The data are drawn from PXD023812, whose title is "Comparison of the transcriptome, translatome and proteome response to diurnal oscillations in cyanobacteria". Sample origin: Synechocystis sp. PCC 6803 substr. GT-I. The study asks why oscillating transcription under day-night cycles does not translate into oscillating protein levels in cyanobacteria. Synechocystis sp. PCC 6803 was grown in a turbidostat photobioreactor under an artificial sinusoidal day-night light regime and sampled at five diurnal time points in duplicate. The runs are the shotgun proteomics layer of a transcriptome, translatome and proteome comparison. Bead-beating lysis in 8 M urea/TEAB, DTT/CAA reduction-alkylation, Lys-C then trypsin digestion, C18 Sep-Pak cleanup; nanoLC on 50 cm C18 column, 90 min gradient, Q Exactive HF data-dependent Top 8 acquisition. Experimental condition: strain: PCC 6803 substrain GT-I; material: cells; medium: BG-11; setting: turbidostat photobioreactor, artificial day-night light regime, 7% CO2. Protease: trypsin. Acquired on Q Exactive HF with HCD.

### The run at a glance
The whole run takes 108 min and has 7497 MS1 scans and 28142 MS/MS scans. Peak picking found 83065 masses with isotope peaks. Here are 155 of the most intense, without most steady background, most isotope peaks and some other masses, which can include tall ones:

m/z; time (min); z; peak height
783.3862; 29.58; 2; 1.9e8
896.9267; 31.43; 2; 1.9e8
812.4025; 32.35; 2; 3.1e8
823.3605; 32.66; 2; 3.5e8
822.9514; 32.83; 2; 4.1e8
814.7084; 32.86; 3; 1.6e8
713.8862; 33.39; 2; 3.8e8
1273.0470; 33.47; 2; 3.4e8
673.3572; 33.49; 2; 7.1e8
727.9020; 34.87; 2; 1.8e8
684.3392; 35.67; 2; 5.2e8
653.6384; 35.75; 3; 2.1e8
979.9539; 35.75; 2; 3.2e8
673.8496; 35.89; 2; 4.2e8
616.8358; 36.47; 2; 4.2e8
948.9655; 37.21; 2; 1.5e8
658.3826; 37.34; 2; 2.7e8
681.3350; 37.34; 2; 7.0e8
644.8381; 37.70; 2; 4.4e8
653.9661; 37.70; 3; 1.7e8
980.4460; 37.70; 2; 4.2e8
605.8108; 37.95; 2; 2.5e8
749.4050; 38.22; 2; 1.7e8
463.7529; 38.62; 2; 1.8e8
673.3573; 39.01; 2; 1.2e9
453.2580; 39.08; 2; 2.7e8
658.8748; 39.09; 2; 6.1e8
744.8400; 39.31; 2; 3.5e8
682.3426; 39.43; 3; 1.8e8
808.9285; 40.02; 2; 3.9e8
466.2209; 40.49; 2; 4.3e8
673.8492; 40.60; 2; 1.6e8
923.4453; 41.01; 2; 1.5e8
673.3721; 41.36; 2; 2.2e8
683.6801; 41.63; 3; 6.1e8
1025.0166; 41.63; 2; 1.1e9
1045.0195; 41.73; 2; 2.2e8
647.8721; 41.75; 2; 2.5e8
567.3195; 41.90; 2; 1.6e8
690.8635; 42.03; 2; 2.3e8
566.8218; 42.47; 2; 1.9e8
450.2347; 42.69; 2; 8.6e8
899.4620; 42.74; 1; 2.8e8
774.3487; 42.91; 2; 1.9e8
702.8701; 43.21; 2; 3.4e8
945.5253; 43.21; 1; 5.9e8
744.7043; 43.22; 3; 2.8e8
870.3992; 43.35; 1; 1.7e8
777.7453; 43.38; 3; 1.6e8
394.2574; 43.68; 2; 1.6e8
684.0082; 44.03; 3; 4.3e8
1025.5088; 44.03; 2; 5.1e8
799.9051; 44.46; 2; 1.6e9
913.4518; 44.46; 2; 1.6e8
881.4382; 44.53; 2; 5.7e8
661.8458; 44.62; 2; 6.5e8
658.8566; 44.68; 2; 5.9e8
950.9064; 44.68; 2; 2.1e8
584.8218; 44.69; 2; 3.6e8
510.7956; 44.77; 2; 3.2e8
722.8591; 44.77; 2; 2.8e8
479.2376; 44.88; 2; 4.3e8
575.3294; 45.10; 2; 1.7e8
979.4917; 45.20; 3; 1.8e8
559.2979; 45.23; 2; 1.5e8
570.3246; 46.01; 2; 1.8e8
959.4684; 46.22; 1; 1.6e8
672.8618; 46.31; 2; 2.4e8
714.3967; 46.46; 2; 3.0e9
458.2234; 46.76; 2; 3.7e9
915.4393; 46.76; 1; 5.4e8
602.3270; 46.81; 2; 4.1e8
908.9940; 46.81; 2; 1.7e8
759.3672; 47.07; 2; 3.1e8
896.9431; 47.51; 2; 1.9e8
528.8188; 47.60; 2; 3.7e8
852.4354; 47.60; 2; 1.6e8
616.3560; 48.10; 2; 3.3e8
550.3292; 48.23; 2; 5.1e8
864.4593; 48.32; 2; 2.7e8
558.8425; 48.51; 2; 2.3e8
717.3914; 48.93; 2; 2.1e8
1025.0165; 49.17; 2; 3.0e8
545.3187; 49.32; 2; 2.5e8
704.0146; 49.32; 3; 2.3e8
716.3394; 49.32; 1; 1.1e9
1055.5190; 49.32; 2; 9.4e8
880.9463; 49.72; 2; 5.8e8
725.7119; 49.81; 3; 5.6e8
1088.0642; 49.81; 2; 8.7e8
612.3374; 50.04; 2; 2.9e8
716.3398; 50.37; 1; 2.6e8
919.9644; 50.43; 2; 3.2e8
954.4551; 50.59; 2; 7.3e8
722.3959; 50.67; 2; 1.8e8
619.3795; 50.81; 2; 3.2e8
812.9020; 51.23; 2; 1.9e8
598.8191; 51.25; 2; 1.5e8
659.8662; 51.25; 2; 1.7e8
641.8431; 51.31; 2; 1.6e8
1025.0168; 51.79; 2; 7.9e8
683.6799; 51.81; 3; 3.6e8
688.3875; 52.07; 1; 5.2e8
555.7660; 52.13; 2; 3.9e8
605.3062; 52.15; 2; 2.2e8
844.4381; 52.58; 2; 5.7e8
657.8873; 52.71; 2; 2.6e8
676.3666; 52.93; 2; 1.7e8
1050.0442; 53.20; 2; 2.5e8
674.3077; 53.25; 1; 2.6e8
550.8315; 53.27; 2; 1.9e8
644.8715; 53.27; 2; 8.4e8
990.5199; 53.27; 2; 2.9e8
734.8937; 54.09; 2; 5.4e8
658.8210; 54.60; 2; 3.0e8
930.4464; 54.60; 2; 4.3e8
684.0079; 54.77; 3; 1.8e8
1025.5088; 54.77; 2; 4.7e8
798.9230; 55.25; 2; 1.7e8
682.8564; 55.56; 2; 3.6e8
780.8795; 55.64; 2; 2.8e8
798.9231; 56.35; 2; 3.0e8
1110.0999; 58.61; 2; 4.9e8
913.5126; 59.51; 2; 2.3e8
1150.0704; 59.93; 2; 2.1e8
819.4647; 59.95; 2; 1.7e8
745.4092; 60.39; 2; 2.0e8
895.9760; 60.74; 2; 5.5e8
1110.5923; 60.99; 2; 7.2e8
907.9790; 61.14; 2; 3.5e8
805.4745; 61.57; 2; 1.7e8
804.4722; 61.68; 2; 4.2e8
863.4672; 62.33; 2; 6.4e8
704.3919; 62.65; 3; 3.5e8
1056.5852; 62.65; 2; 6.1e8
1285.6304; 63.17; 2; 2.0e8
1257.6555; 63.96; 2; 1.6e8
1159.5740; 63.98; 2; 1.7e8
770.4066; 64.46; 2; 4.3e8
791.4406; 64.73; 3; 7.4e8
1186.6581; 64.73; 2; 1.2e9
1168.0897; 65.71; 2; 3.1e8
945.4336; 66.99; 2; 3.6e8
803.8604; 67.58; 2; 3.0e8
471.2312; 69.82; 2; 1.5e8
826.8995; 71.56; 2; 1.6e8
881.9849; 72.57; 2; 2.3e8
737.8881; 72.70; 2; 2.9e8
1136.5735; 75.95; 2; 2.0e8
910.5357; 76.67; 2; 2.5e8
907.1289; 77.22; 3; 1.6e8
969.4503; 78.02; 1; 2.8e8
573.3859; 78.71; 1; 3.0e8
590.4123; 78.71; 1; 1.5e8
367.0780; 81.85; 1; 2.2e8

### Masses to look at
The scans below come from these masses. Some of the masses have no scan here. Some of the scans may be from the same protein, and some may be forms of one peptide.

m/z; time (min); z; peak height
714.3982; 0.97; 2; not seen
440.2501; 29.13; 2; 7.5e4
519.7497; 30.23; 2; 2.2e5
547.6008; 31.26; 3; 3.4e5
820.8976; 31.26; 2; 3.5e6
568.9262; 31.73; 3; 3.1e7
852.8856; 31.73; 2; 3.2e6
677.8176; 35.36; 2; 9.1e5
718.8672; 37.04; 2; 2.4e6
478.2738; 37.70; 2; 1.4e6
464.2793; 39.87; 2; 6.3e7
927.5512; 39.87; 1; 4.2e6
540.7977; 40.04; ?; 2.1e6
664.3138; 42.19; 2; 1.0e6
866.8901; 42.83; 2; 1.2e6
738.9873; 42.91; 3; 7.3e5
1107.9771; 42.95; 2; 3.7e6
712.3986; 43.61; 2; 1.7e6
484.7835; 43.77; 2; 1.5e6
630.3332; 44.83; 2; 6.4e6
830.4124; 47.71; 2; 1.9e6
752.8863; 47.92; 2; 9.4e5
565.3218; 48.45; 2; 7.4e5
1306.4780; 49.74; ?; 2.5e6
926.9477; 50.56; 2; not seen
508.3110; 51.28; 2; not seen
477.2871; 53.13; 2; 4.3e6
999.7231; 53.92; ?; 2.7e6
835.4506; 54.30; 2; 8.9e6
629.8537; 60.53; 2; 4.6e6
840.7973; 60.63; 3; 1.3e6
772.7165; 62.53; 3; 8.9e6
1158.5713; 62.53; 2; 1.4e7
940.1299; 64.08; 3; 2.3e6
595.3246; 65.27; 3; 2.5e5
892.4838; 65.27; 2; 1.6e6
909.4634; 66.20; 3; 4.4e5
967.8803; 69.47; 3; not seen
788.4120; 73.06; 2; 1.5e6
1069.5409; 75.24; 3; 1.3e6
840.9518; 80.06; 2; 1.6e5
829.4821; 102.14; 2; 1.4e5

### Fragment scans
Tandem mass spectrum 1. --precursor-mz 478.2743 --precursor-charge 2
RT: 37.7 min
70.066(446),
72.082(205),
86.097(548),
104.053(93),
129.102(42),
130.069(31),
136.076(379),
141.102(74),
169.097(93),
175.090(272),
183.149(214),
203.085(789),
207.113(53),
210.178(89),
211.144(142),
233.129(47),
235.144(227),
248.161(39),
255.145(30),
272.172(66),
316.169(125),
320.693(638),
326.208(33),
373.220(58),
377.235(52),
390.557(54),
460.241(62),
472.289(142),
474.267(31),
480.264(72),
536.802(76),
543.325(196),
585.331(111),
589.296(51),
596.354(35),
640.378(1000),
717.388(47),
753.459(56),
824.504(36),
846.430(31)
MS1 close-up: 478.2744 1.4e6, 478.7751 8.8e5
Rank 1: MALPAVTPR
Estimated confidence: 0.99
Protein: Sll1049 protein (sll1049, P72653)
Ions assigned:
- immonium P, 70.066
- immonium V, 72.082
- immonium L/I, 86.097
- immonium M, 104.053
- internal PA-CO, 141.102
- internal PA, 169.097
- a2+, 175.090
- internal LP-CO, 183.149
- b2+, 203.085
- internal LP, 211.144
- y2-NH3+, 255.145
- y2+, 272.172
- b3+, 316.169
- y6++, 320.693
- y3+, 373.220
- y7++, 377.235
- y4+, 472.289
- y5+, 543.325
- y6+, 640.378
- y7+, 753.459
- y8+, 824.504
Probable co-eluting peptide: VYPLLEKDELGR (3+, m/z 477.93): y4+ 474.267, y5+ 589.296, y6+ 717.388, y7+ 846.430

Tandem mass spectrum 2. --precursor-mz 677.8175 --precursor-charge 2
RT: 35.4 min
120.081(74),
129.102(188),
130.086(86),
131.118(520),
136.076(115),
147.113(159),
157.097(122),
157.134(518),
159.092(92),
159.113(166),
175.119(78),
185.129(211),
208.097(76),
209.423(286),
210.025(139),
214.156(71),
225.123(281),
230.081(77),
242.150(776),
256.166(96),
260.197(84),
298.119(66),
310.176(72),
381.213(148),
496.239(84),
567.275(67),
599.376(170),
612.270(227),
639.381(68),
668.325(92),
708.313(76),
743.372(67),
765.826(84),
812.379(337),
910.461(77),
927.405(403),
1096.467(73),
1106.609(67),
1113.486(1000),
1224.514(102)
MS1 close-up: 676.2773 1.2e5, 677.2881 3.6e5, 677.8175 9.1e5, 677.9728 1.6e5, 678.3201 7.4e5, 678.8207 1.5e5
Rank 1: IQWDGSTADAYK
Estimated confidence: 0.99
Protein: ABC transporter (sll1041, P72734)
Ions assigned:
- y1-H2O+, 129.102
- y1-NH3+, 130.086
- immonium Y, 136.076
- y1+, 147.113
- immonium W, 159.092
- a2+, 214.156
- b2-NH3+, 225.123
- b2+, 242.150
- y2+, 310.176
- y3+, 381.213
- y4+, 496.239
- y5+, 567.275
- y11-H2O++, 612.270
- y6+, 668.325
- y8+, 812.379
- y9+, 927.405
- y10-NH3+, 1096.467
- y10+, 1113.486
- y11-NH3+, 1224.514

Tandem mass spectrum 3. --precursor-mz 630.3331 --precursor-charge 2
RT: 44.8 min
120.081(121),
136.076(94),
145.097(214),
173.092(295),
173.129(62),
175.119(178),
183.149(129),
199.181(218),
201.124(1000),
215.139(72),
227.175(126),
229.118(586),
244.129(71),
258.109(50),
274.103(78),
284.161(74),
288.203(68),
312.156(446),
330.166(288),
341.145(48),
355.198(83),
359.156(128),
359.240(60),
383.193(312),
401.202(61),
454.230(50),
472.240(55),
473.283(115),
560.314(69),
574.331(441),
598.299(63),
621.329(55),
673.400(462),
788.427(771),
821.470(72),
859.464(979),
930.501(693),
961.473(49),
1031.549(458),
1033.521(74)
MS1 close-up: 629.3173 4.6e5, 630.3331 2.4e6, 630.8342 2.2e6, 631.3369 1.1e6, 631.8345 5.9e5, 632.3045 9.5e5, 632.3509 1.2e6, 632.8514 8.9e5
Rank 1: DLTAADVTNAIR
Estimated confidence: 0.99
Protein: Cation or drug efflux system protein (slr0369, Q55584)
Ions assigned:
- internal TA-CO, 145.097
- internal TA, 173.092
- y1+, 175.119
- a2+, 201.124
- internal LT, 215.139
- b2+, 229.118
- internal TAA, 244.129
- internal AAD, 258.109
- y2+, 288.203
- b3-H2O+, 312.156
- b3+, 330.166
- internal TAAD, 359.156
- y3+, 359.240
- b4-H2O+, 383.193
- b4+, 401.202
- b5-H2O+, 454.230
- b5+, 472.240
- y4+, 473.283
- y5+, 574.331
- parent-H2O++, 621.329
- y6+, 673.400
- y7+, 788.427
- y8+, 859.464
- y9+, 930.501
- y10+, 1031.549

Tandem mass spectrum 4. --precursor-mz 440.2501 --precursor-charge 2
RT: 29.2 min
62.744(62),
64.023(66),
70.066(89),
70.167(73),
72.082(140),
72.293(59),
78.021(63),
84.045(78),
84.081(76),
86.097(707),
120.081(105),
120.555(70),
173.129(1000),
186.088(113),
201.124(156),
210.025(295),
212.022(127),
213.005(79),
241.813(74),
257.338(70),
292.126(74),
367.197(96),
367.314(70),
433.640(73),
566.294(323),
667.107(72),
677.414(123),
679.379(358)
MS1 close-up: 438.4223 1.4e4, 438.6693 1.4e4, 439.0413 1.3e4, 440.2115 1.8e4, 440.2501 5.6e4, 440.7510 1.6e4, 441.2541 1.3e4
Rank 1: SLLAQGYK
Estimated confidence: 0.90
Protein: Carboxysome assembly protein CcmM (ccmM, P72758)
Ions assigned:
- immonium Q-NH3, 84.045
- immonium K-NH3, 84.081
- immonium L/I, 86.097
- a2+, 173.129
- internal QG, 186.088
- b2+, 201.124
- y3+, 367.197
- y5+, 566.294
- y6+, 679.379

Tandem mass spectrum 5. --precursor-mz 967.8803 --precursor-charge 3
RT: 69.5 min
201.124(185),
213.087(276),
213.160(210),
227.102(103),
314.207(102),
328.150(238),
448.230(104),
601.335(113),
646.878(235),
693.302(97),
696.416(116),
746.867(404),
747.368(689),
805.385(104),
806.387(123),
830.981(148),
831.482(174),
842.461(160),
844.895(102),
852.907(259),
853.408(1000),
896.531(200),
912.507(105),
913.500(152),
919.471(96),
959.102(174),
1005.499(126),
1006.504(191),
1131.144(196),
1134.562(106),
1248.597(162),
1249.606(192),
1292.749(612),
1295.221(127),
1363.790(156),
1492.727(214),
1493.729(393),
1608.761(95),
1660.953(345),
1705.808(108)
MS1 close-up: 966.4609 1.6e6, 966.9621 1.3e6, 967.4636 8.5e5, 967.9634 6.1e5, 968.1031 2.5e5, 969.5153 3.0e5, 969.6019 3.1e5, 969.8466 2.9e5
Rank 1: LVTPETPLVQYPSLAPWLSLHSILAR
Estimated confidence: 0.90
Protein: Uncharacterized WD repeat-containing protein sll0163 (sll0163, Q55563)
Ions assigned:
- b2+, 213.160
- b3+, 314.207
- internal TPE, 328.150
- internal PLVQY, 601.335
- y11++, 646.878
- y6+, 696.416
- y15++, 830.981
- y15++ isotope, 831.482
- y8+, 896.531
- y16++, 912.507
- y20++, 1131.144
- y11+, 1292.749
- y12+, 1363.790
- y15+, 1660.953

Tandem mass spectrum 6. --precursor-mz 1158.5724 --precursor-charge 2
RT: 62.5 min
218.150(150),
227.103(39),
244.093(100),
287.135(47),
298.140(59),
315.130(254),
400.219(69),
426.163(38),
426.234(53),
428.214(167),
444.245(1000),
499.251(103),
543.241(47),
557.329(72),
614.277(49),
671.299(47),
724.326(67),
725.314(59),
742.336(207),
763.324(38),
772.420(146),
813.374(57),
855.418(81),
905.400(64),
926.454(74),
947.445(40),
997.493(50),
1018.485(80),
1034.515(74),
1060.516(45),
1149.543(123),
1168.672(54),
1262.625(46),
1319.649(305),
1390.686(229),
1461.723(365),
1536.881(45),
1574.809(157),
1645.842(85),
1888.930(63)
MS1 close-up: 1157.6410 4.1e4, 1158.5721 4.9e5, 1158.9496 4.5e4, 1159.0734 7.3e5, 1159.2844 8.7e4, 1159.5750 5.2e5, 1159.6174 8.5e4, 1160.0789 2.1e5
Rank 1: GADAIDQAIAAGIDFDGSAIPEAK
Estimated confidence: 0.99
Protein: Ssr1528 protein (ssr1528, P74769)
Ions assigned:
- y2+, 218.150
- internal PE, 227.103
- b3+, 244.093
- a4+, 287.135
- internal PEA, 298.140
- b4+, 315.130
- a5+, 400.219
- y4-H2O+, 426.234
- b5+, 428.214
- y4+, 444.245
- b6+, 543.241
- y5+, 557.329
- b7+, 671.299
- b8-H2O+, 724.326
- b8-NH3+, 725.314
- b8+, 742.336
- y8+, 772.420
- b9+, 855.418
- b10+, 926.454
- b11+, 997.493
- y10+, 1034.515
- y11+, 1149.543
- y12+, 1262.625
- y13+, 1319.649
- y14+, 1390.686
- y15+, 1461.723
- y16+, 1574.809
- y17+, 1645.842
- y19+, 1888.930

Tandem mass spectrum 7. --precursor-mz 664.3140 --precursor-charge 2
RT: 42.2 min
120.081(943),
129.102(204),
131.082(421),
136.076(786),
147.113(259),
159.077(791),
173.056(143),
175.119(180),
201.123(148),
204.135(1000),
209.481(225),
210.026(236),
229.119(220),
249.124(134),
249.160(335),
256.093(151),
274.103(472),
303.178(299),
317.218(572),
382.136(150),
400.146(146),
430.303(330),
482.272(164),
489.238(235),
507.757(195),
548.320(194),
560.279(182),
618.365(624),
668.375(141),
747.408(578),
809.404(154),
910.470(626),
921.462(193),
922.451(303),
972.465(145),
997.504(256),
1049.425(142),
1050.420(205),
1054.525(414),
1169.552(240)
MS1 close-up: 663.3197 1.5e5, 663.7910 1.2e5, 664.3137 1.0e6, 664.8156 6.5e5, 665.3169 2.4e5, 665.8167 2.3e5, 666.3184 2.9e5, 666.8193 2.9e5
Rank 1: TGN(+0.98)GSYEGMLLGK
Estimated confidence: 0.99
Protein: Slr0442 protein (slr0442, P74375)
Ions assigned:
- y1-H2O+, 129.102
- a2+, 131.082
- immonium Y, 136.076
- y1+, 147.113
- b2+, 159.077
- internal GN(+0.98), 173.056
- y2+, 204.135
- b3-H2O+, 256.093
- b3+, 274.103
- y3+, 317.218
- b5-H2O+, 400.146
- y4+, 430.303
- y6+, 618.365
- y7+, 747.408
- y8+, 910.470
- y9+, 997.504
- y10+, 1054.525
- y11+, 1169.552

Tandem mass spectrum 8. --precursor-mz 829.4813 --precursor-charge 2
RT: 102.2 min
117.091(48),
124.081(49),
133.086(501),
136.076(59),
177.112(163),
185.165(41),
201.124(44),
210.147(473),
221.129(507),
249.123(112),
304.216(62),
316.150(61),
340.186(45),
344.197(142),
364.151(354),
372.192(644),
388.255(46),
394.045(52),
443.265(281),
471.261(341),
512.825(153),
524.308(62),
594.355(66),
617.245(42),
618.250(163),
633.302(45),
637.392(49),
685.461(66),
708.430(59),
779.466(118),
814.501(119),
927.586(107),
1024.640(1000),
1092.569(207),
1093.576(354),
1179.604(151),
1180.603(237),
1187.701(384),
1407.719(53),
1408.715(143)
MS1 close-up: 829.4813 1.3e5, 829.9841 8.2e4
Rank 1: (-17.03)-QFLVYPLEALLAAVK
Estimated confidence: 0.99
Protein: Uncharacterized WD repeat-containing protein sll0163 (sll0163, Q55563)
Ions assigned:
- immonium Y, 136.076
- internal PLE, 340.186
- a3+, 344.197
- b3+, 372.192
- y4+, 388.255
- a4+, 443.265
- b4+, 471.261
- y10++, 512.825
- internal PLEAL, 524.308
- y11++, 594.355
- internal PLEALL, 637.392
- y7+, 685.461
- y8+, 814.501
- y9+, 927.586
- y10+, 1024.640
- y11+, 1187.701

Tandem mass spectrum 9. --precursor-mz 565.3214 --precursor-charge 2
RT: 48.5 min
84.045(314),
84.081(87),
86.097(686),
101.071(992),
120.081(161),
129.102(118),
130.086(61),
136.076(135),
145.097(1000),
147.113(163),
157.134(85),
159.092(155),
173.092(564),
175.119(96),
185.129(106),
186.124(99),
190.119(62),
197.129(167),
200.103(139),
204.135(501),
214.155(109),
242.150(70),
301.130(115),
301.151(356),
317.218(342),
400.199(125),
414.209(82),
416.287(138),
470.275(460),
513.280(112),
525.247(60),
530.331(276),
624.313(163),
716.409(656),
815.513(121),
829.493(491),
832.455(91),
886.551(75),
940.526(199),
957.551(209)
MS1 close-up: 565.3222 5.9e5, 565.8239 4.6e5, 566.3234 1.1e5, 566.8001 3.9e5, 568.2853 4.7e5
Rank 1: TAQLWNVLGK
Estimated confidence: 0.99
Protein: Uncharacterized WD repeat-containing protein sll0163 (sll0163, Q55563)
Ions assigned:
- immonium Q-NH3, 84.045
- immonium K-NH3, 84.081
- immonium L/I, 86.097
- immonium Q, 101.071
- y1-H2O+, 129.102
- y1-NH3+, 130.086
- a2+, 145.097
- y1+, 147.113
- immonium W, 159.092
- b2+, 173.092
- y2-H2O+, 186.124
- internal AQ, 200.103
- y2+, 204.135
- internal QL-CO, 214.155
- internal QL, 242.150
- internal WN, 301.130
- b3+, 301.151
- y3+, 317.218
- internal WNV, 400.199
- y4+, 416.287
- internal LWNV, 513.280
- y5+, 530.331
- y6+, 716.409
- y7+, 829.493
- y8-NH3+, 940.526
- y8+, 957.551

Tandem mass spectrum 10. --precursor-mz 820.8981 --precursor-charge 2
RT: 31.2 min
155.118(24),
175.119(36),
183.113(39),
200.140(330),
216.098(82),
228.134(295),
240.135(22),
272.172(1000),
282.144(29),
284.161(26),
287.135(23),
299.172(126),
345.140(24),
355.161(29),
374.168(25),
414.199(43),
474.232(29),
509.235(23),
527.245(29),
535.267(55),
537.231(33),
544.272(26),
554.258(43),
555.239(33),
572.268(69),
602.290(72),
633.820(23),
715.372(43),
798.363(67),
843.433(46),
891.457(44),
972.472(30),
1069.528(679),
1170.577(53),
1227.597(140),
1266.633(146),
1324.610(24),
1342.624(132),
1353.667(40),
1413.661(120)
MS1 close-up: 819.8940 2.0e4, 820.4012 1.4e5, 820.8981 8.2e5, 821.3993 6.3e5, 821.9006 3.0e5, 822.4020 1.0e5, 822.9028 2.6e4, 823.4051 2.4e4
Rank 1: NLADGTPEQIQSDPR
Estimated confidence: 0.99
Protein: Conserved component of ABC transporter for natural amino acids (natA, Q55164)
Ions assigned:
- y1+, 175.119
- a2+, 200.140
- internal QS, 216.098
- b2+, 228.134
- y2+, 272.172
- b3-NH3+, 282.144
- b3+, 299.172
- internal ADGT, 345.140
- internal PEQ, 355.161
- b4+, 414.199
- y4+, 474.232
- y9++, 535.267
- a6+, 544.272
- b6-H2O+, 554.258
- b6-NH3+, 555.239
- b6+, 572.268
- y5+, 602.290
- y6+, 715.372
- b8+, 798.363
- y7+, 843.433
- y8+, 972.472
- y9+, 1069.528
- y10+, 1170.577
- y11+, 1227.597
- y12-H2O+, 1324.610
- y12+, 1342.624
- y13+, 1413.661

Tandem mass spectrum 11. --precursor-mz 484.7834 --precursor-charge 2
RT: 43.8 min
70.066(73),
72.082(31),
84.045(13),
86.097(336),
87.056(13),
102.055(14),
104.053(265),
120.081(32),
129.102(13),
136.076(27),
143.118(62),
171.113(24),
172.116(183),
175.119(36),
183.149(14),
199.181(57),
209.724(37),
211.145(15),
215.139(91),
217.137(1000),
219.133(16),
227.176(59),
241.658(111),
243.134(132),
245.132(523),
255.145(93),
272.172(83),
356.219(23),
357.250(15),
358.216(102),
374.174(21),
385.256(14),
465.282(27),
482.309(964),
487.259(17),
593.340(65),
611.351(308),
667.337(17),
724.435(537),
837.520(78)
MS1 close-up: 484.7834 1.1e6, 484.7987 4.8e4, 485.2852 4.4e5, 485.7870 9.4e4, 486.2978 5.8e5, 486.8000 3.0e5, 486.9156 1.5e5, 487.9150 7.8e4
Rank 1: MLLEPLPR
Estimated confidence: 0.99
Protein: General secretion pathway protein E (gspE, Q55799)
Ions assigned:
- immonium P, 70.066
- immonium E-H2O, 84.045
- immonium L/I, 86.097
- immonium E, 102.055
- immonium M, 104.053
- y1+, 175.119
- internal PL-CO, 183.149
- internal LL-CO, 199.181
- internal PL, 211.145
- internal LE-CO, 215.139
- a2+, 217.137
- internal LL, 227.176
- y4++, 241.658
- internal LE, 243.134
- b2+, 245.132
- y2-NH3+, 255.145
- y2+, 272.172
- internal LLE, 356.219
- b3+, 358.216
- y3+, 385.256
- y4-NH3+, 465.282
- y4+, 482.309
- b4+, 487.259
- y5-H2O+, 593.340
- y5+, 611.351
- y6+, 724.435
- y7+, 837.520

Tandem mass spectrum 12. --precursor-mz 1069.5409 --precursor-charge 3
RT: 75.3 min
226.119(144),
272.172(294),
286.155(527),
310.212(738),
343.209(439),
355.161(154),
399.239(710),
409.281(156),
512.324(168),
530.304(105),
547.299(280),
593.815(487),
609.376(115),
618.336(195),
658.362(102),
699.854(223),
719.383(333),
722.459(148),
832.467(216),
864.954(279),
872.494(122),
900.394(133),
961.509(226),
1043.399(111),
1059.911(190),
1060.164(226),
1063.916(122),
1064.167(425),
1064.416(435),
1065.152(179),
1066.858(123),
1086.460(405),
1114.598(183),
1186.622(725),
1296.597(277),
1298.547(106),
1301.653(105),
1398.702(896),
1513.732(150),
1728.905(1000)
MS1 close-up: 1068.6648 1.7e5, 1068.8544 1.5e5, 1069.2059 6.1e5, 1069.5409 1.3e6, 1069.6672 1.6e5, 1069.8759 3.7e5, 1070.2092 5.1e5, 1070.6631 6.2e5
Rank 1: VWLLPLPGDLATETDADPDPQELTAGFAPR at M+1
Estimated confidence: 0.99
Protein: Slr1721 protein (slr1721, P73852)
Ions assigned:
- internal PQ, 226.119
- y2+, 272.172
- b2+, 286.155
- y3+, 343.209
- internal PQE, 355.161
- b3+, 399.239
- b4+, 512.324
- y5+, 547.299
- y11++, 593.815
- b5+, 609.376
- y6+, 618.336
- y13++, 699.854
- y7+, 719.383
- b6+, 722.459
- y8+, 832.467
- y9+, 961.509
- y11+, 1186.622
- y12+, 1301.653
- y13+, 1398.702
- y14+, 1513.732

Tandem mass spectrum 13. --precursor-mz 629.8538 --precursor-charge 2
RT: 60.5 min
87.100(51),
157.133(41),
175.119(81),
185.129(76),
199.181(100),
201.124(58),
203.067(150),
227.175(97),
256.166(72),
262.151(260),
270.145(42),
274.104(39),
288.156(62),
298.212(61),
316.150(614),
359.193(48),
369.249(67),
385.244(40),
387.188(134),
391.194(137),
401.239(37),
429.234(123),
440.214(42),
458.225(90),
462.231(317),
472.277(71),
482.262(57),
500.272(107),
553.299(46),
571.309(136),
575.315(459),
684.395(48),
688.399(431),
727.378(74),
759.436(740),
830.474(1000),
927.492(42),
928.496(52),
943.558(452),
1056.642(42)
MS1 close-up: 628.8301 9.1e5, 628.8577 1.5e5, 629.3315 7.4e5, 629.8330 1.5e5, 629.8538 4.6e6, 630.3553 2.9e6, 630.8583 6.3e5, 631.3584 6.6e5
Rank 1: SDILAALIAESR
Estimated confidence: 0.99
Protein: UDP-N-acetylmuramate--L-alanine ligase (murC, P74528)
Ions assigned:
- internal LA-CO, 157.133
- y1+, 175.119
- internal LA, 185.129
- internal IL-CO, 199.181
- b2+, 203.067
- internal IL, 227.175
- internal LAA, 256.166
- y2+, 262.151
- a3+, 288.156
- internal ILA, 298.212
- b3+, 316.150
- internal ILAA, 369.249
- y3+, 391.194
- a4+, 401.239
- b4+, 429.234
- y4+, 462.231
- a5+, 472.277
- b5-H2O+, 482.262
- b5+, 500.272
- b6-H2O+, 553.299
- b6+, 571.309
- y5+, 575.315
- b7+, 684.395
- y6+, 688.399
- y7+, 759.436
- y8+, 830.474
- y9+, 943.558
- y10+, 1056.642

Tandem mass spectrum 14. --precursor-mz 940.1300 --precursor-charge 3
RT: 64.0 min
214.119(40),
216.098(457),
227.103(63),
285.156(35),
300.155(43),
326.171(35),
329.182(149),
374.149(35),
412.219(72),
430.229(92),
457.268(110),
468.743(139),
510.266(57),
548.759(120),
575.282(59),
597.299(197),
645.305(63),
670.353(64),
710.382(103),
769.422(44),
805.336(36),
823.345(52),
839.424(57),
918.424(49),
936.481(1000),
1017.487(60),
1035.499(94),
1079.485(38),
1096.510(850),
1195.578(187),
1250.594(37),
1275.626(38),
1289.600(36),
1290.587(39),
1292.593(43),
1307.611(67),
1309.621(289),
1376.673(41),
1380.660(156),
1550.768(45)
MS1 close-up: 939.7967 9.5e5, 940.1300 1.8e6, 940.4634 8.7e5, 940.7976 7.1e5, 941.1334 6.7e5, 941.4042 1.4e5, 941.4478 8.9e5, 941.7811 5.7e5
Rank 1: none found

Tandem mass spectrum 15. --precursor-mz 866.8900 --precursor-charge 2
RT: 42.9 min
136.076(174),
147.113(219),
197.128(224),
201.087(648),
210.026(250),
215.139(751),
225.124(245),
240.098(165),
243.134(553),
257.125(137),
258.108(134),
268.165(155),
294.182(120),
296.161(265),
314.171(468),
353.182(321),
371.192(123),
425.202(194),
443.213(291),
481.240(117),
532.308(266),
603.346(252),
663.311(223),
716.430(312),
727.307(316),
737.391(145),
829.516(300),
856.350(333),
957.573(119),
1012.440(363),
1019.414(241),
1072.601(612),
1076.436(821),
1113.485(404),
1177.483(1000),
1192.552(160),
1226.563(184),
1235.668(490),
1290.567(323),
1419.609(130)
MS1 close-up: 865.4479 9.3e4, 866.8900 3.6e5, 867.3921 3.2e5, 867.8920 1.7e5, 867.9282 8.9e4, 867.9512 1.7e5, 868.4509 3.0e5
Rank 1: ELAELTGYEGNM(+15.99)DFK
Estimated confidence: 0.99
Protein: Slr0565 protein (slr0565, Q55392)
Ions assigned:
- immonium Y, 136.076
- y1+, 147.113
- internal AE, 201.087
- a2+, 215.139
- b2-H2O+, 225.124
- b2+, 243.134
- y2+, 294.182
- b3-H2O+, 296.161
- b3+, 314.171
- b4-H2O+, 425.202
- b4+, 443.213
- y6-CH4SO+, 663.311
- y6+, 727.307
- y7+, 856.350
- y9-CH4SO+, 1012.440
- y8+, 1019.414
- y9+, 1076.436
- y10-CH4SO+, 1113.485
- y10+, 1177.483
- y11-CH4SO+, 1226.563
- y11+, 1290.567
- y12+, 1419.609
Probable co-eluting peptide: EIQQYNQILASQGLK (2+, m/z 866.97): b3+ 371.192, y5+ 532.308, y6+ 603.346, y7+ 716.430, y8+ 829.516, y9+ 957.573

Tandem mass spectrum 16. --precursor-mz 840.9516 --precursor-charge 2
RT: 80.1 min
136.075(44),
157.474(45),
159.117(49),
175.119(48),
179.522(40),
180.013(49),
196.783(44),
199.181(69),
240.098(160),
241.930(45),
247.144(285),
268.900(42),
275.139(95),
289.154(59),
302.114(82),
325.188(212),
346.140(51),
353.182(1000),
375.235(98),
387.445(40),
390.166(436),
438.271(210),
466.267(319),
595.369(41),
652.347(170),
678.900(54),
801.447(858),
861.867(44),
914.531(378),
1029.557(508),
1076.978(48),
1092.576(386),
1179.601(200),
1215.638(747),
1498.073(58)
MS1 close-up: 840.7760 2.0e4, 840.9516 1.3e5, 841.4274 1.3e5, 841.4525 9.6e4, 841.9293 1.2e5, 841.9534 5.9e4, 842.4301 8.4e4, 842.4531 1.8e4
Rank 1: (-17.03)-QQLIWDLPTLDSLR
Estimated confidence: 0.99
Protein: ABC transporter (slr1901, P73329)
Ions assigned:
- y1+, 175.119
- b2+, 240.098
- internal WD, 302.114
- a3+, 325.188
- b3+, 353.182
- y3+, 375.235
- a4+, 438.271
- b4+, 466.267
- b5+, 652.347
- y7+, 801.447
- y8+, 914.531
- y9+, 1029.557
- y10+, 1215.638

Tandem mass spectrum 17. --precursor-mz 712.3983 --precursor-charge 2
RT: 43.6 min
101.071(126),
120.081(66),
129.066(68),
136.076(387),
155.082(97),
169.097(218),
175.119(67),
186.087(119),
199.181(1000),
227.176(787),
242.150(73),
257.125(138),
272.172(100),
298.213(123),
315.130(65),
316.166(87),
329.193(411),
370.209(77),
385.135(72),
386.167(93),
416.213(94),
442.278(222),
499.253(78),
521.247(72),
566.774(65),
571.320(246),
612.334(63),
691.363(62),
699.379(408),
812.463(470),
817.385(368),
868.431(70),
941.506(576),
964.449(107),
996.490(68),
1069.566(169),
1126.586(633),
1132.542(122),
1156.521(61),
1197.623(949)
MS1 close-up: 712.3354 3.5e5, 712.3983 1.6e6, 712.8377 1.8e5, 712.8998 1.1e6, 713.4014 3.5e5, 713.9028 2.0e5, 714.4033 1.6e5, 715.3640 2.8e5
Rank 1: LLAGQELQELGPR
Estimated confidence: 0.99
Protein: DNA topoisomerase 4 subunit A (parC, P73077)
Ions assigned:
- immonium Q, 101.071
- internal AG, 129.066
- internal GP, 155.082
- y1+, 175.119
- internal GQ, 186.087
- a2+, 199.181
- b2+, 227.176
- internal LQ, 242.150
- internal AGQ, 257.125
- y2+, 272.172
- b3+, 298.213
- internal GQE, 315.130
- y3+, 329.193
- internal LAGQ, 370.209
- internal AGQE, 386.167
- y4+, 442.278
- internal QELQ, 499.253
- y5+, 571.320
- b6+, 612.334
- y6+, 699.379
- y7+, 812.463
- y8+, 941.506
- y9+, 1069.566
- y10+, 1126.586
- y11+, 1197.623

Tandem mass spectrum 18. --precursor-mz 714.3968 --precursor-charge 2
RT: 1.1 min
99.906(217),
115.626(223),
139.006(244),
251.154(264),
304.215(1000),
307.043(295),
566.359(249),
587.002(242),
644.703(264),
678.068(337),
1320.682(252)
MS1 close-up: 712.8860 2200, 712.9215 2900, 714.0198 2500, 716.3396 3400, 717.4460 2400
Rank 1: LHRYLGQGERAK
Estimated confidence: 0.30
Protein: RNA polymerase sigma factor (rpoD, Q55525), if the peptide is right
Ions assigned:
- b2+, 251.154

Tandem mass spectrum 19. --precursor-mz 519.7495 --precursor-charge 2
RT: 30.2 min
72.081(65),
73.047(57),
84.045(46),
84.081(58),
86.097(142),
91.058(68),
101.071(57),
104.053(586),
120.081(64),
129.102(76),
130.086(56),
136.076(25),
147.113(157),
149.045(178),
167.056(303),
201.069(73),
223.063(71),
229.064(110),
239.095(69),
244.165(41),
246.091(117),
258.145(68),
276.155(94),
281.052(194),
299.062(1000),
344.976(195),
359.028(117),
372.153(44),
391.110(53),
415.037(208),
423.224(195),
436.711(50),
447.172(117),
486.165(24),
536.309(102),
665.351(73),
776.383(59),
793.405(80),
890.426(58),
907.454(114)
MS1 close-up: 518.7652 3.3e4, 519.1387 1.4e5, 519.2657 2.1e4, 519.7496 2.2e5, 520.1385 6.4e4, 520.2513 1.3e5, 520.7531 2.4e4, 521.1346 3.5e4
Rank 1: MNQEIFEK
Estimated confidence: 0.99
Protein: Acyl carrier protein (acpP, P20804)
Ions assigned:
- immonium E-H2O, 84.045
- immonium K-NH3, 84.081
- immonium L/I, 86.097
- immonium Q, 101.071
- immonium M, 104.053
- immonium F, 120.081
- y1-H2O+, 129.102
- y1-NH3+, 130.086
- y1+, 147.113
- b2-NH3+, 229.064
- b2+, 246.091
- y2-H2O+, 258.145
- y2+, 276.155
- internal NQE, 372.153
- y3+, 423.224
- b4-NH3+, 486.165
- y4+, 536.309
- y5+, 665.351
- y6-NH3+, 776.383
- y6+, 793.405
- y7-NH3+, 890.426
- y7+, 907.454

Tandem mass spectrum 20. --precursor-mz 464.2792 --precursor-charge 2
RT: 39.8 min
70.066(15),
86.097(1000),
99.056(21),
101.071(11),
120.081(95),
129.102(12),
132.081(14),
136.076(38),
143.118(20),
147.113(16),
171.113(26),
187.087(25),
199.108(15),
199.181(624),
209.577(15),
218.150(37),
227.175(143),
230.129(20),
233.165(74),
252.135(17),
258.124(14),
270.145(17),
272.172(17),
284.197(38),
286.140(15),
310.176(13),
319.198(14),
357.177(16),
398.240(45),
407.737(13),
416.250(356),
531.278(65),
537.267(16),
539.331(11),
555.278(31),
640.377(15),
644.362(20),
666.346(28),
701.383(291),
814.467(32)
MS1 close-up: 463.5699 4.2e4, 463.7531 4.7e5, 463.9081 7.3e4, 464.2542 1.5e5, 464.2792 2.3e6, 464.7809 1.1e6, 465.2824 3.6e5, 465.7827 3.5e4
Rank 1: LLGIDPTAK
Estimated confidence: 0.99
Protein: Carboxysome assembly protein CcmM (ccmM, P72758)
Ions assigned:
- immonium P, 70.066
- immonium L/I, 86.097
- y1-H2O+, 129.102
- internal LG-CO, 143.118
- y1+, 147.113
- internal LG, 171.113
- internal PT, 199.108
- a2+, 199.181
- y2+, 218.150
- b2+, 227.175
- internal PTA-H2O, 252.135
- internal PTA, 270.145
- b3+, 284.197
- internal GID, 286.140
- y3+, 319.198
- y4-H2O+, 398.240
- y8++, 407.737
- y4+, 416.250
- y5+, 531.278
- y6+, 644.362
- y7+, 701.383
- y8+, 814.467

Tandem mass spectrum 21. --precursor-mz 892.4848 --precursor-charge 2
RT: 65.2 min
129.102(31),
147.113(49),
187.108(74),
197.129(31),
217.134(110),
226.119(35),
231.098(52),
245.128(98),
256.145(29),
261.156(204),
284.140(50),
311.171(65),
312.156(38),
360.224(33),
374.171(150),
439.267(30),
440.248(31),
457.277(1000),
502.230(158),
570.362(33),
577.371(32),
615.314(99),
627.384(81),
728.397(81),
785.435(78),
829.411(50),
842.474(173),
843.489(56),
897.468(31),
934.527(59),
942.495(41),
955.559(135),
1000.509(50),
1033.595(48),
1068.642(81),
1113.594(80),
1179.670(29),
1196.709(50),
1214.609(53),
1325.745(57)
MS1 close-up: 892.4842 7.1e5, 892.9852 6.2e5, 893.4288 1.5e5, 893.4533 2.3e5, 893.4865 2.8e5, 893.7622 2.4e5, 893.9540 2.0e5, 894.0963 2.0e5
Rank 1: DVPFEQLLSQGIPVNK
Estimated confidence: 0.99
Protein: Sll1049 protein (sll1049, P72653)
Ions assigned:
- y1-H2O+, 129.102
- y1+, 147.113
- a2+, 187.108
- internal VP, 197.129
- internal PF-CO, 217.134
- internal PF, 245.128
- y2+, 261.156
- internal PVN, 311.171
- b3+, 312.156
- y3+, 360.224
- internal PFE, 374.171
- y4-H2O+, 439.267
- y4-NH3+, 440.248
- y4+, 457.277
- internal PFEQ, 502.230
- y5+, 570.362
- internal PFEQL, 615.314
- y6+, 627.384
- y13-NH3++, 728.397
- y14++, 785.435
- b7+, 829.411
- y8+, 842.474
- b8+, 942.495
- y9+, 955.559
- y10+, 1068.642
- y11-NH3+, 1179.670
- y11+, 1196.709
- b11+, 1214.609
- y12+, 1325.745

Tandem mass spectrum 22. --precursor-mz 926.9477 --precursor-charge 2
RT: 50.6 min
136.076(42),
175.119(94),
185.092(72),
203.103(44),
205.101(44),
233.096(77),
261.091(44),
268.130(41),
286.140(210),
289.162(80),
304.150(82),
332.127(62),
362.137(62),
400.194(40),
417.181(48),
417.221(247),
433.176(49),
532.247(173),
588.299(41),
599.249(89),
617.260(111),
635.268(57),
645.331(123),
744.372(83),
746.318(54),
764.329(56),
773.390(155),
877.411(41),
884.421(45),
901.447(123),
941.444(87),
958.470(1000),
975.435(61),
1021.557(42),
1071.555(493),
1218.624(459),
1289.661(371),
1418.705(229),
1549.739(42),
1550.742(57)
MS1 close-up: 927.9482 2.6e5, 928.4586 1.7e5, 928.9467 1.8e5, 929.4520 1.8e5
Rank 1: TTTMEAFLGQQLDQNR
Estimated confidence: 0.99
Protein: General secretion pathway protein E (gspE, Q55799)
Ions assigned:
- y1+, 175.119
- b2-H2O+, 185.092
- b2+, 203.103
- internal TM-CO, 205.101
- internal TM, 233.096
- internal ME, 261.091
- b3-H2O+, 286.140
- y2+, 289.162
- b3+, 304.150
- internal MEA, 332.127
- internal TME, 362.137
- y3-NH3+, 400.194
- b4-H2O+, 417.181
- y3+, 417.221
- internal TMEA, 433.176
- y4+, 532.247
- b6-H2O+, 617.260
- b6+, 635.268
- y5+, 645.331
- b7-H2O+, 764.329
- y6+, 773.390
- b8-H2O+, 877.411
- y7-NH3+, 884.421
- y7+, 901.447
- y8-NH3+, 941.444
- y8+, 958.470
- y9+, 1071.555
- y10+, 1218.624
- y11+, 1289.661
- y12+, 1418.705
- y13+, 1549.739
- y13+ isotope, 1550.742

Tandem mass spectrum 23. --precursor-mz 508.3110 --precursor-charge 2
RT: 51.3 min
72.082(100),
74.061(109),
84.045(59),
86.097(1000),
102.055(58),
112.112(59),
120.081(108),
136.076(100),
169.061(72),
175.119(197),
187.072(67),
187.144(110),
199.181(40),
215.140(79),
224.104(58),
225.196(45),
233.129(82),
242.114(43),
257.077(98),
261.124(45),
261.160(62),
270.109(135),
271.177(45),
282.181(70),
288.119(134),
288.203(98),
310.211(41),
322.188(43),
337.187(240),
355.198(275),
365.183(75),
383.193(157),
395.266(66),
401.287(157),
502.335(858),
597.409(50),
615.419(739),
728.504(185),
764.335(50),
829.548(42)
Rank 1: EGTLLTILR
Estimated confidence: 0.99
Protein: Uncharacterized WD repeat-containing protein sll0163 (sll0163, Q55563)
Ions assigned:
- immonium T, 74.061
- immonium E-H2O, 84.045
- immonium L/I, 86.097
- a1+, 102.055
- b2-H2O+, 169.061
- y1+, 175.119
- b2+, 187.072
- internal TL-CO, 187.144
- internal TL, 215.140
- b3-H2O+, 270.109
- y2-NH3+, 271.177
- b3+, 288.119
- y2+, 288.203
- b4-H2O+, 383.193
- y3+, 401.287
- y4+, 502.335
- y5-H2O+, 597.409
- y5+, 615.419
- y6+, 728.504
- y7+, 829.548

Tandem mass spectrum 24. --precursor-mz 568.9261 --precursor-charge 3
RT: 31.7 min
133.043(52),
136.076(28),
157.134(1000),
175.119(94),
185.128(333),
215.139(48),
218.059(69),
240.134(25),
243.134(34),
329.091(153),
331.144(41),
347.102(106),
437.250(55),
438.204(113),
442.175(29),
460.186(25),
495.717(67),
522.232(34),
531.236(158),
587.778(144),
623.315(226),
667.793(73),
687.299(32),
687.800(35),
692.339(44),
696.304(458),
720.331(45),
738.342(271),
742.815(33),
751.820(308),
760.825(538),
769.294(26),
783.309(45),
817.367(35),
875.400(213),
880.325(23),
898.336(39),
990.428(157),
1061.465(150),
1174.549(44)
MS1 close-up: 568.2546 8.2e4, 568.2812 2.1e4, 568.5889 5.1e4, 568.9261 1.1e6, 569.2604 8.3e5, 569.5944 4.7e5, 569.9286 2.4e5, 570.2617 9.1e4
Rank 1: ALEGC(+57.02)LADHN(+0.98)GEYVR
Estimated confidence: 0.99
Protein: Carboxysome assembly protein CcmM (ccmM, P72758)
Ions assigned:
- immonium C(cam), 133.043
- immonium Y, 136.076
- a2+, 157.134
- y1+, 175.119
- b2+, 185.128
- internal LE-CO, 215.139
- internal GC(+57.02), 218.059
- internal LE, 243.134
- internal EGC(+57.02)-H2O, 329.091
- internal GC(+57.02)L, 331.144
- internal EGC(+57.02), 347.102
- y3+, 437.250
- y7++, 438.204
- internal LEGC(+57.02), 460.186
- y8++, 495.717
- y9-H2O++, 522.232
- y9++, 531.236
- y10++, 587.778
- y5+, 623.315
- y11++, 667.793
- y12-H2O++, 687.299
- y12-H2O++ isotope, 687.800
- y12++, 696.304
- y6-H2O+, 720.331
- y6+, 738.342
- y13-H2O++, 751.820
- y13++, 760.825
- y14++, 817.367
- y7+, 875.400
- y8+, 990.428
- y9+, 1061.465
- y10+, 1174.549

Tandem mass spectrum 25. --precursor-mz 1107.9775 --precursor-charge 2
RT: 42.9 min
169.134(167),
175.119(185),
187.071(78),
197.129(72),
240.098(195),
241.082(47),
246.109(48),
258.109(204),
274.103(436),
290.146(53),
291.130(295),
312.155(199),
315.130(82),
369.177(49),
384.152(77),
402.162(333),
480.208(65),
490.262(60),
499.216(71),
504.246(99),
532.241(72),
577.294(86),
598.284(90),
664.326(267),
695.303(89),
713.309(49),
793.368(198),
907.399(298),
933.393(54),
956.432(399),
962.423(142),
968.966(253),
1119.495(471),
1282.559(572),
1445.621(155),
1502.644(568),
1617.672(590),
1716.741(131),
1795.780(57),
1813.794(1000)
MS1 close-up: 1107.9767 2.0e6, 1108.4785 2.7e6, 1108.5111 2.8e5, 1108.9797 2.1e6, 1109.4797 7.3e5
Rank 1: SGEQPVDGYYYYESSSLDR
Estimated confidence: 0.99
Protein: Slr0442 protein (slr0442, P74375)
Ions assigned:
- internal PV-CO, 169.134
- y1+, 175.119
- internal GE, 187.071
- internal PV, 197.129
- internal EQ-H2O, 240.098
- a3+, 246.109
- internal EQ, 258.109
- b3+, 274.103
- y2+, 290.146
- internal PVD, 312.155
- internal GEQ, 315.130
- internal PVDG, 369.177
- b4-H2O+, 384.152
- b4+, 402.162
- y4+, 490.262
- b5+, 499.216
- internal PVDGY, 532.241
- y5+, 577.294
- b6+, 598.284
- y6+, 664.326
- b7-H2O+, 695.303
- b7+, 713.309
- y7+, 793.368
- y15++, 907.399
- b9+, 933.393
- y8+, 956.432
- y16-H2O++, 962.423
- y9+, 1119.495
- y10+, 1282.559
- y11+, 1445.621
- y12+, 1502.644
- y13+, 1617.672
- y14+, 1716.741
- y15-H2O+, 1795.780
- y15+, 1813.794

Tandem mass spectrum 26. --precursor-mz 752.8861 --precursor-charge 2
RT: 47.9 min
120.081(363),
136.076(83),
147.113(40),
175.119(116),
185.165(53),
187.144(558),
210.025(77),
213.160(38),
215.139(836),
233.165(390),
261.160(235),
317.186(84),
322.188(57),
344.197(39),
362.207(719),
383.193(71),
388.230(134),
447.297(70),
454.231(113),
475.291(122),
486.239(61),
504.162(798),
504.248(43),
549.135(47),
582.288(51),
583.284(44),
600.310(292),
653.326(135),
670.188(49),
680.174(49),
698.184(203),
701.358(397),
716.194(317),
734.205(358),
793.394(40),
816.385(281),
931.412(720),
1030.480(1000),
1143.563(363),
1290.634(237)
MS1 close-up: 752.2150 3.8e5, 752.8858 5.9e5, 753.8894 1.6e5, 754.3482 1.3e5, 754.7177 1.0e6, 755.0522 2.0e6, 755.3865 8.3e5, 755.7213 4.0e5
Rank 1: TLFIVDDTPDNVR
Estimated confidence: 0.99
Protein: histidine kinase (sll1229, P74014)
Ions assigned:
- immonium F, 120.081
- y1+, 175.119
- internal IV-CO, 185.165
- a2+, 187.144
- internal IV, 213.160
- b2+, 215.139
- internal LF-CO, 233.165
- internal LF, 261.160
- b3-H2O+, 344.197
- b3+, 362.207
- y3+, 388.230
- a4+, 447.297
- b4+, 475.291
- y5-NH3+, 583.284
- y5+, 600.310
- y6+, 701.358
- y7+, 816.385
- y8+, 931.412
- y9+, 1030.480
- y10+, 1143.563
- y11+, 1290.634

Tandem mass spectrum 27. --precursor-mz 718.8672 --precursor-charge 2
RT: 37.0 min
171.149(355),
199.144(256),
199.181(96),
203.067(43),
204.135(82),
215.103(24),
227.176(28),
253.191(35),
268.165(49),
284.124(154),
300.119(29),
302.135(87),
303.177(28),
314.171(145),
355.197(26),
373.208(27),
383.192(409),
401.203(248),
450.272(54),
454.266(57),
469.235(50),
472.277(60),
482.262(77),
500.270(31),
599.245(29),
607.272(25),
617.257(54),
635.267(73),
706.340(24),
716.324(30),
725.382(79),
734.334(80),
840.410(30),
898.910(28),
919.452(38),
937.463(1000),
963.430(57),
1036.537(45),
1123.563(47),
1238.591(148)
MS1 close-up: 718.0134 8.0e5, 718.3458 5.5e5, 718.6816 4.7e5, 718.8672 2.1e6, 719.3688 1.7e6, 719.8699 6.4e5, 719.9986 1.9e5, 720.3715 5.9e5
Rank 1: VVDSVPDSSTFVGK
Estimated confidence: 0.99
Protein: Sll1049 protein (sll1049, P72653)
Ions assigned:
- a2+, 171.149
- b2+, 199.144
- internal DS, 203.067
- y2+, 204.135
- internal VD, 215.103
- internal VDS-H2O, 284.124
- internal PDS, 300.119
- internal VDS, 302.135
- b3+, 314.171
- a4+, 373.208
- b4-H2O+, 383.192
- b4+, 401.203
- y4+, 450.272
- y9++, 469.235
- a5+, 472.277
- b5-H2O+, 482.262
- b5+, 500.270
- internal PDSSTF, 635.267
- y7+, 725.382
- y8+, 840.410
- y9-H2O+, 919.452
- y9+, 937.463
- y10+, 1036.537
- y11+, 1123.563
- y12+, 1238.591

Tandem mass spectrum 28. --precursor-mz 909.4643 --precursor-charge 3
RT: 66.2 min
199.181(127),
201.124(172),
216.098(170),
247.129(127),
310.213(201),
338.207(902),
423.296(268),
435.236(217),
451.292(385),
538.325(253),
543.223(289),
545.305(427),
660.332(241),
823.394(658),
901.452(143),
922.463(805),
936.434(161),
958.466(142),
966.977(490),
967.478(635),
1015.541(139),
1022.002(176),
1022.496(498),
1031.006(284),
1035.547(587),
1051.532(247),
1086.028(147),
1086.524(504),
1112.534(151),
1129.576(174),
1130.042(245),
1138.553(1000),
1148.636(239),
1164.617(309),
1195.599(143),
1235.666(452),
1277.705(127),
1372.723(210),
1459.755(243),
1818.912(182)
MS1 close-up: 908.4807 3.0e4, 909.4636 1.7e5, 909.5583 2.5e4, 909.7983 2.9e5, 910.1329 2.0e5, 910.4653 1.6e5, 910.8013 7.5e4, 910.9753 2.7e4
Rank 1: (-17.03)-QLLLSQQNPDFSHSLIVYDLQER
Estimated confidence: 0.99
Protein: Slr1721 protein (slr1721, P73852)
Ions assigned:
- internal LS, 201.124
- internal SQ, 216.098
- a3+, 310.213
- b3+, 338.207
- a4+, 423.296
- b4+, 451.292
- b5+, 538.325
- y4+, 545.305
- y5+, 660.332
- y6+, 823.394
- y7+, 922.463
- y16-NH3++, 958.466
- y16++, 966.977
- y16++ isotope, 967.478
- y17-H2O++, 1022.002
- y17-NH3++, 1022.496
- y17++, 1031.006
- y8+, 1035.547
- y18-H2O++, 1086.028
- y18-NH3++, 1086.524
- y19-NH3++, 1130.042
- y19++, 1138.553
- y9+, 1148.636
- y10+, 1235.666
- y11+, 1372.723
- y12+, 1459.755
- y15+, 1818.912

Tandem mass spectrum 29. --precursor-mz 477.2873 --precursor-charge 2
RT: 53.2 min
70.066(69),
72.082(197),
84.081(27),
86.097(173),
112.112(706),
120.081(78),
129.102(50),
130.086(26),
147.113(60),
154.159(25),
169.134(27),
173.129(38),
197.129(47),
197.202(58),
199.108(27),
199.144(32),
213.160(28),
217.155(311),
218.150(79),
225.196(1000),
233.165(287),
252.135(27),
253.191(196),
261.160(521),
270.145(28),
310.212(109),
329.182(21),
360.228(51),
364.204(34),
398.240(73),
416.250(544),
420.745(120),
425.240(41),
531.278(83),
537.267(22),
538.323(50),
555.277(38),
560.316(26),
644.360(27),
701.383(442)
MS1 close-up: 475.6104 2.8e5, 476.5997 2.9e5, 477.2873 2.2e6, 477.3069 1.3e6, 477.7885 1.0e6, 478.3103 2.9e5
Against scan 20, the neutral mass is about 26.02 Da heavier. Recurring here: scan 20's y1+, y2+, y4+, y5+, y6+ and y7+. Moved by the same mass: scan 20's b2+ to 253.191, b3+ to 310.212.
Rank 1: (+26.02)-LLGIDPTAK
Estimated confidence: 0.80
Protein: Carboxysome assembly protein CcmM (ccmM, P72758), if the peptide is right
Ions assigned:
- immonium P, 70.066
- immonium K-NH3, 84.081
- immonium L/I, 86.097
- a1+, 112.112
- y1-H2O+, 129.102
- y1-NH3+, 130.086
- y1+, 147.113
- internal PT, 199.108
- y2+, 218.150
- a2+, 225.196
- internal PTA-H2O, 252.135
- b2+, 253.191
- internal PTA, 270.145
- b3+, 310.212
- y4-H2O+, 398.240
- y4+, 416.250
- y5+, 531.278
- b5+, 538.323
- y6+, 644.360
- y7+, 701.383

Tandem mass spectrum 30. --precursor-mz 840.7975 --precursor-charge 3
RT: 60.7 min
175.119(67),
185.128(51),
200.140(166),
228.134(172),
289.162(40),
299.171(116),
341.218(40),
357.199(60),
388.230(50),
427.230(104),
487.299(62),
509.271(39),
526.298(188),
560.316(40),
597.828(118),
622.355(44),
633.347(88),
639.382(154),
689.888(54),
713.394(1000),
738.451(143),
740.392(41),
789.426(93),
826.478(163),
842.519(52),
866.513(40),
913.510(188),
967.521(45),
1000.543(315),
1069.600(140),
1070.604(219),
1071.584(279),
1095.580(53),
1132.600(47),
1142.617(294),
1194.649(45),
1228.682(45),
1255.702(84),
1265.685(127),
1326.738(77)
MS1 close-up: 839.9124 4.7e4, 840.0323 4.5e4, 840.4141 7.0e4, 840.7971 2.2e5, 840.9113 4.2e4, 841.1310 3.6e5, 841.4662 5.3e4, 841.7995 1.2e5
Rank 1: NIAQVLVQN(+0.98)NVAIAASSLPEVVNR
Estimated confidence: 0.50
Alternative assignments: NIAQVLVQNN(+0.98)VAIAASSLPEVVNR (prob. 0.50)
The site of the modification is ambiguous.
Protein: Cation or drug efflux system protein (slr0369, Q55584)
Ions assigned (first sequence):
- y1+, 175.119
- internal IA, 185.128
- a2+, 200.140
- b2+, 228.134
- y2+, 289.162
- b3+, 299.171
- internal QVL, 341.218
- y6++, 357.199
- y3+, 388.230
- b4+, 427.230
- y4+, 487.299
- b5-NH3+, 509.271
- b5+, 526.298
- b6-NH3+, 622.355
- b6+, 639.382
- y6+, 713.394
- b7+, 738.451
- y7+, 826.478
- b8+, 866.513
- y8+, 913.510
- y9+, 1000.543
- y10+, 1071.584
- b10+, 1095.580
- y11+, 1142.617
- b11+, 1194.649
- y12+, 1255.702
- b12+, 1265.685
- y13+, 1326.738

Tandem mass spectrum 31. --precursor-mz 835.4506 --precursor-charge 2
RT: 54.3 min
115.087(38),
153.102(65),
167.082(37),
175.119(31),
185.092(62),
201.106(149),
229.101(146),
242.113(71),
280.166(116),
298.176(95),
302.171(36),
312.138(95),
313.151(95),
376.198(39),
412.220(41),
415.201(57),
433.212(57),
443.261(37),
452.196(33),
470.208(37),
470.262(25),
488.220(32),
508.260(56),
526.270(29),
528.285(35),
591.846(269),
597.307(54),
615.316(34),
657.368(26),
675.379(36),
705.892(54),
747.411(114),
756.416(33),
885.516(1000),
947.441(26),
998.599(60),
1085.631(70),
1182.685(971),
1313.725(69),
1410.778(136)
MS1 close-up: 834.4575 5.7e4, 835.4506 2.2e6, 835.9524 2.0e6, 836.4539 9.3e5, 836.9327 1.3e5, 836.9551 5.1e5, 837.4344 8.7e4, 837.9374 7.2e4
Rank 1: ASTPMPSIPLSALASAR
Estimated confidence: 0.99
Protein: Slr0442 protein (slr0442, P74375)
Ions assigned:
- internal PS-H2O, 167.082
- y1+, 175.119
- internal PS, 185.092
- internal PM-CO, 201.106
- internal PM, 229.101
- b3-H2O+, 242.113
- internal PSI-H2O, 280.166
- internal PSI, 298.176
- y9++, 443.261
- b5-H2O+, 470.208
- b5+, 488.220
- internal PMPSI, 526.270
- y12++, 591.846
- y13++, 657.368
- y7+, 675.379
- y14++, 705.892
- y15-H2O++, 747.411
- y15++, 756.416
- y9+, 885.516
- y10+, 998.599
- y11+, 1085.631
- y12+, 1182.685
- y13+, 1313.725
- y14+, 1410.778

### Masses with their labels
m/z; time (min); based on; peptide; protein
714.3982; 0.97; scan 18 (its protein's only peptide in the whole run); LHRYLGQGERAK (only a guess); rpoD, if the peptide is right (rests on one peptide)
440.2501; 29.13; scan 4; SLLAQGYK; ccmM
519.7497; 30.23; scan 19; MNQEIFEK; acpP
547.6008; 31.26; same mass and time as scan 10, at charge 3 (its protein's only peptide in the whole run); NLADGTPEQIQSDPR; natA (rests on one peptide)
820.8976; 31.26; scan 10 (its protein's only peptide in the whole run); NLADGTPEQIQSDPR; natA (rests on one peptide)
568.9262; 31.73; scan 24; ALEGC(+57.02)LADHN(+0.98)GEYVR; ccmM
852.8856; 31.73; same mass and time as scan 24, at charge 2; ALEGC(+57.02)LADHN(+0.98)GEYVR; ccmM
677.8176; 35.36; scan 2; IQWDGSTADAYK; ABC transporter (P72734)
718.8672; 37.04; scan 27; VVDSVPDSSTFVGK; Sll1049 protein (P72653)
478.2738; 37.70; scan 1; MALPAVTPR; Sll1049 protein (P72653)
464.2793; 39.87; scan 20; LLGIDPTAK; ccmM
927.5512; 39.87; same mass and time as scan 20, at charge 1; LLGIDPTAK; ccmM
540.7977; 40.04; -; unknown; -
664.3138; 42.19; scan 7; TGN(+0.98)GSYEGMLLGK; Slr0442 protein (P74375)
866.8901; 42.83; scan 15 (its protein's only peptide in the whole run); ELAELTGYEGNM(+15.99)DFK; Slr0565 protein (Q55392) (rests on one peptide)
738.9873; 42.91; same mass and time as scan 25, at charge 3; SGEQPVDGYYYYESSSLDR; Slr0442 protein (P74375)
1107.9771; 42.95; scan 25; SGEQPVDGYYYYESSSLDR; Slr0442 protein (P74375)
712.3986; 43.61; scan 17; LLAGQELQELGPR; parC
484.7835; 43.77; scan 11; MLLEPLPR; gspE
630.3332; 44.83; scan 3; DLTAADVTNAIR; Cation or drug efflux system protein (Q55584)
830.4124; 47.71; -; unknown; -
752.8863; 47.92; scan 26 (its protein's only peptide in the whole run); TLFIVDDTPDNVR; histidine kinase (P74014) (rests on one peptide)
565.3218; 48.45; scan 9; TAQLWNVLGK; sll0163
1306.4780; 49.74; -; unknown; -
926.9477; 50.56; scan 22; TTTMEAFLGQQLDQNR; gspE
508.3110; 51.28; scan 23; EGTLLTILR; sll0163
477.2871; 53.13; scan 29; (+26.02)-LLGIDPTAK (uncertain); ccmM, if the peptide is right
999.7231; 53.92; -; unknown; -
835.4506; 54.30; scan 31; ASTPMPSIPLSALASAR; Slr0442 protein (P74375)
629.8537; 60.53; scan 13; SDILAALIAESR; murC
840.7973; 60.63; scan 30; NIAQVLVQN(+0.98)NVAIAASSLPEVVNR (site uncertain); Cation or drug efflux system protein (Q55584)
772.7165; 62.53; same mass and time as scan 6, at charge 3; GADAIDQAIAAGIDFDGSAIPEAK; Ssr1528 protein (P74769)
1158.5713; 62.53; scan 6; GADAIDQAIAAGIDFDGSAIPEAK; Ssr1528 protein (P74769)
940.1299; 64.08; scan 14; unknown; -
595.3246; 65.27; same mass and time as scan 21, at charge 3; DVPFEQLLSQGIPVNK; Sll1049 protein (P72653)
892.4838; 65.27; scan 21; DVPFEQLLSQGIPVNK; Sll1049 protein (P72653)
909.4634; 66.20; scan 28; (-17.03)-QLLLSQQNPDFSHSLIVYDLQER; Slr1721 protein (P73852)
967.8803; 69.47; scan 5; LVTPETPLVQYPSLAPWLSLHSILAR; sll0163
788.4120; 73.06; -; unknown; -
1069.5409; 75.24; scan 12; VWLLPLPGDLATETDADPDPQELTAGFAPR at M+1; Slr1721 protein (P73852)
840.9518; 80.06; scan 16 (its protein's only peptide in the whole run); (-17.03)-QQLIWDLPTLDSLR; ABC transporter (P73329) (rests on one peptide)
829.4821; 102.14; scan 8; (-17.03)-QFLVYPLEALLAAVK; sll0163

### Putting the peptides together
- Scans 1, 21 and 27: 3 peptides of Sll1049 protein (sll1049, P72653). These scans cover residues 4-17, 284-292 and 520-535 of its 564 residues.
- Scans 3 and 30: 2 peptides of Cation or drug efflux system protein (slr0369, Q55584). These scans cover residues 105-128 and 207-218 of its 1083 residues.
- Scans 4, 20 and 24: 3 peptides of Carboxysome assembly protein CcmM (ccmM, P72758). These scans cover residues 613-620 and 653-676 of its 687 residues. Scan 29 may belong here too.
- Scans 5, 8, 9 and 23: 4 peptides of Uncharacterized WD repeat-containing protein sll0163 (sll0163, Q55563). These scans cover residues 953-967, 975-1000, 1290-1298 and 1406-1415 of its 1693 residues.
- Scans 7, 25 and 31: 3 peptides of Slr0442 protein (slr0442, P74375). These scans cover residues 300-316, 337-355 and 433-445 of its 611 residues.
- Scans 11 and 22: 2 peptides of General secretion pathway protein E (gspE, Q55799). These scans cover residues 286-293 and 395-410 of its 813 residues.
- Scans 12 and 28: 2 peptides of Slr1721 protein (slr1721, P73852). These scans cover residues 330-352 and 460-489 of its 492 residues.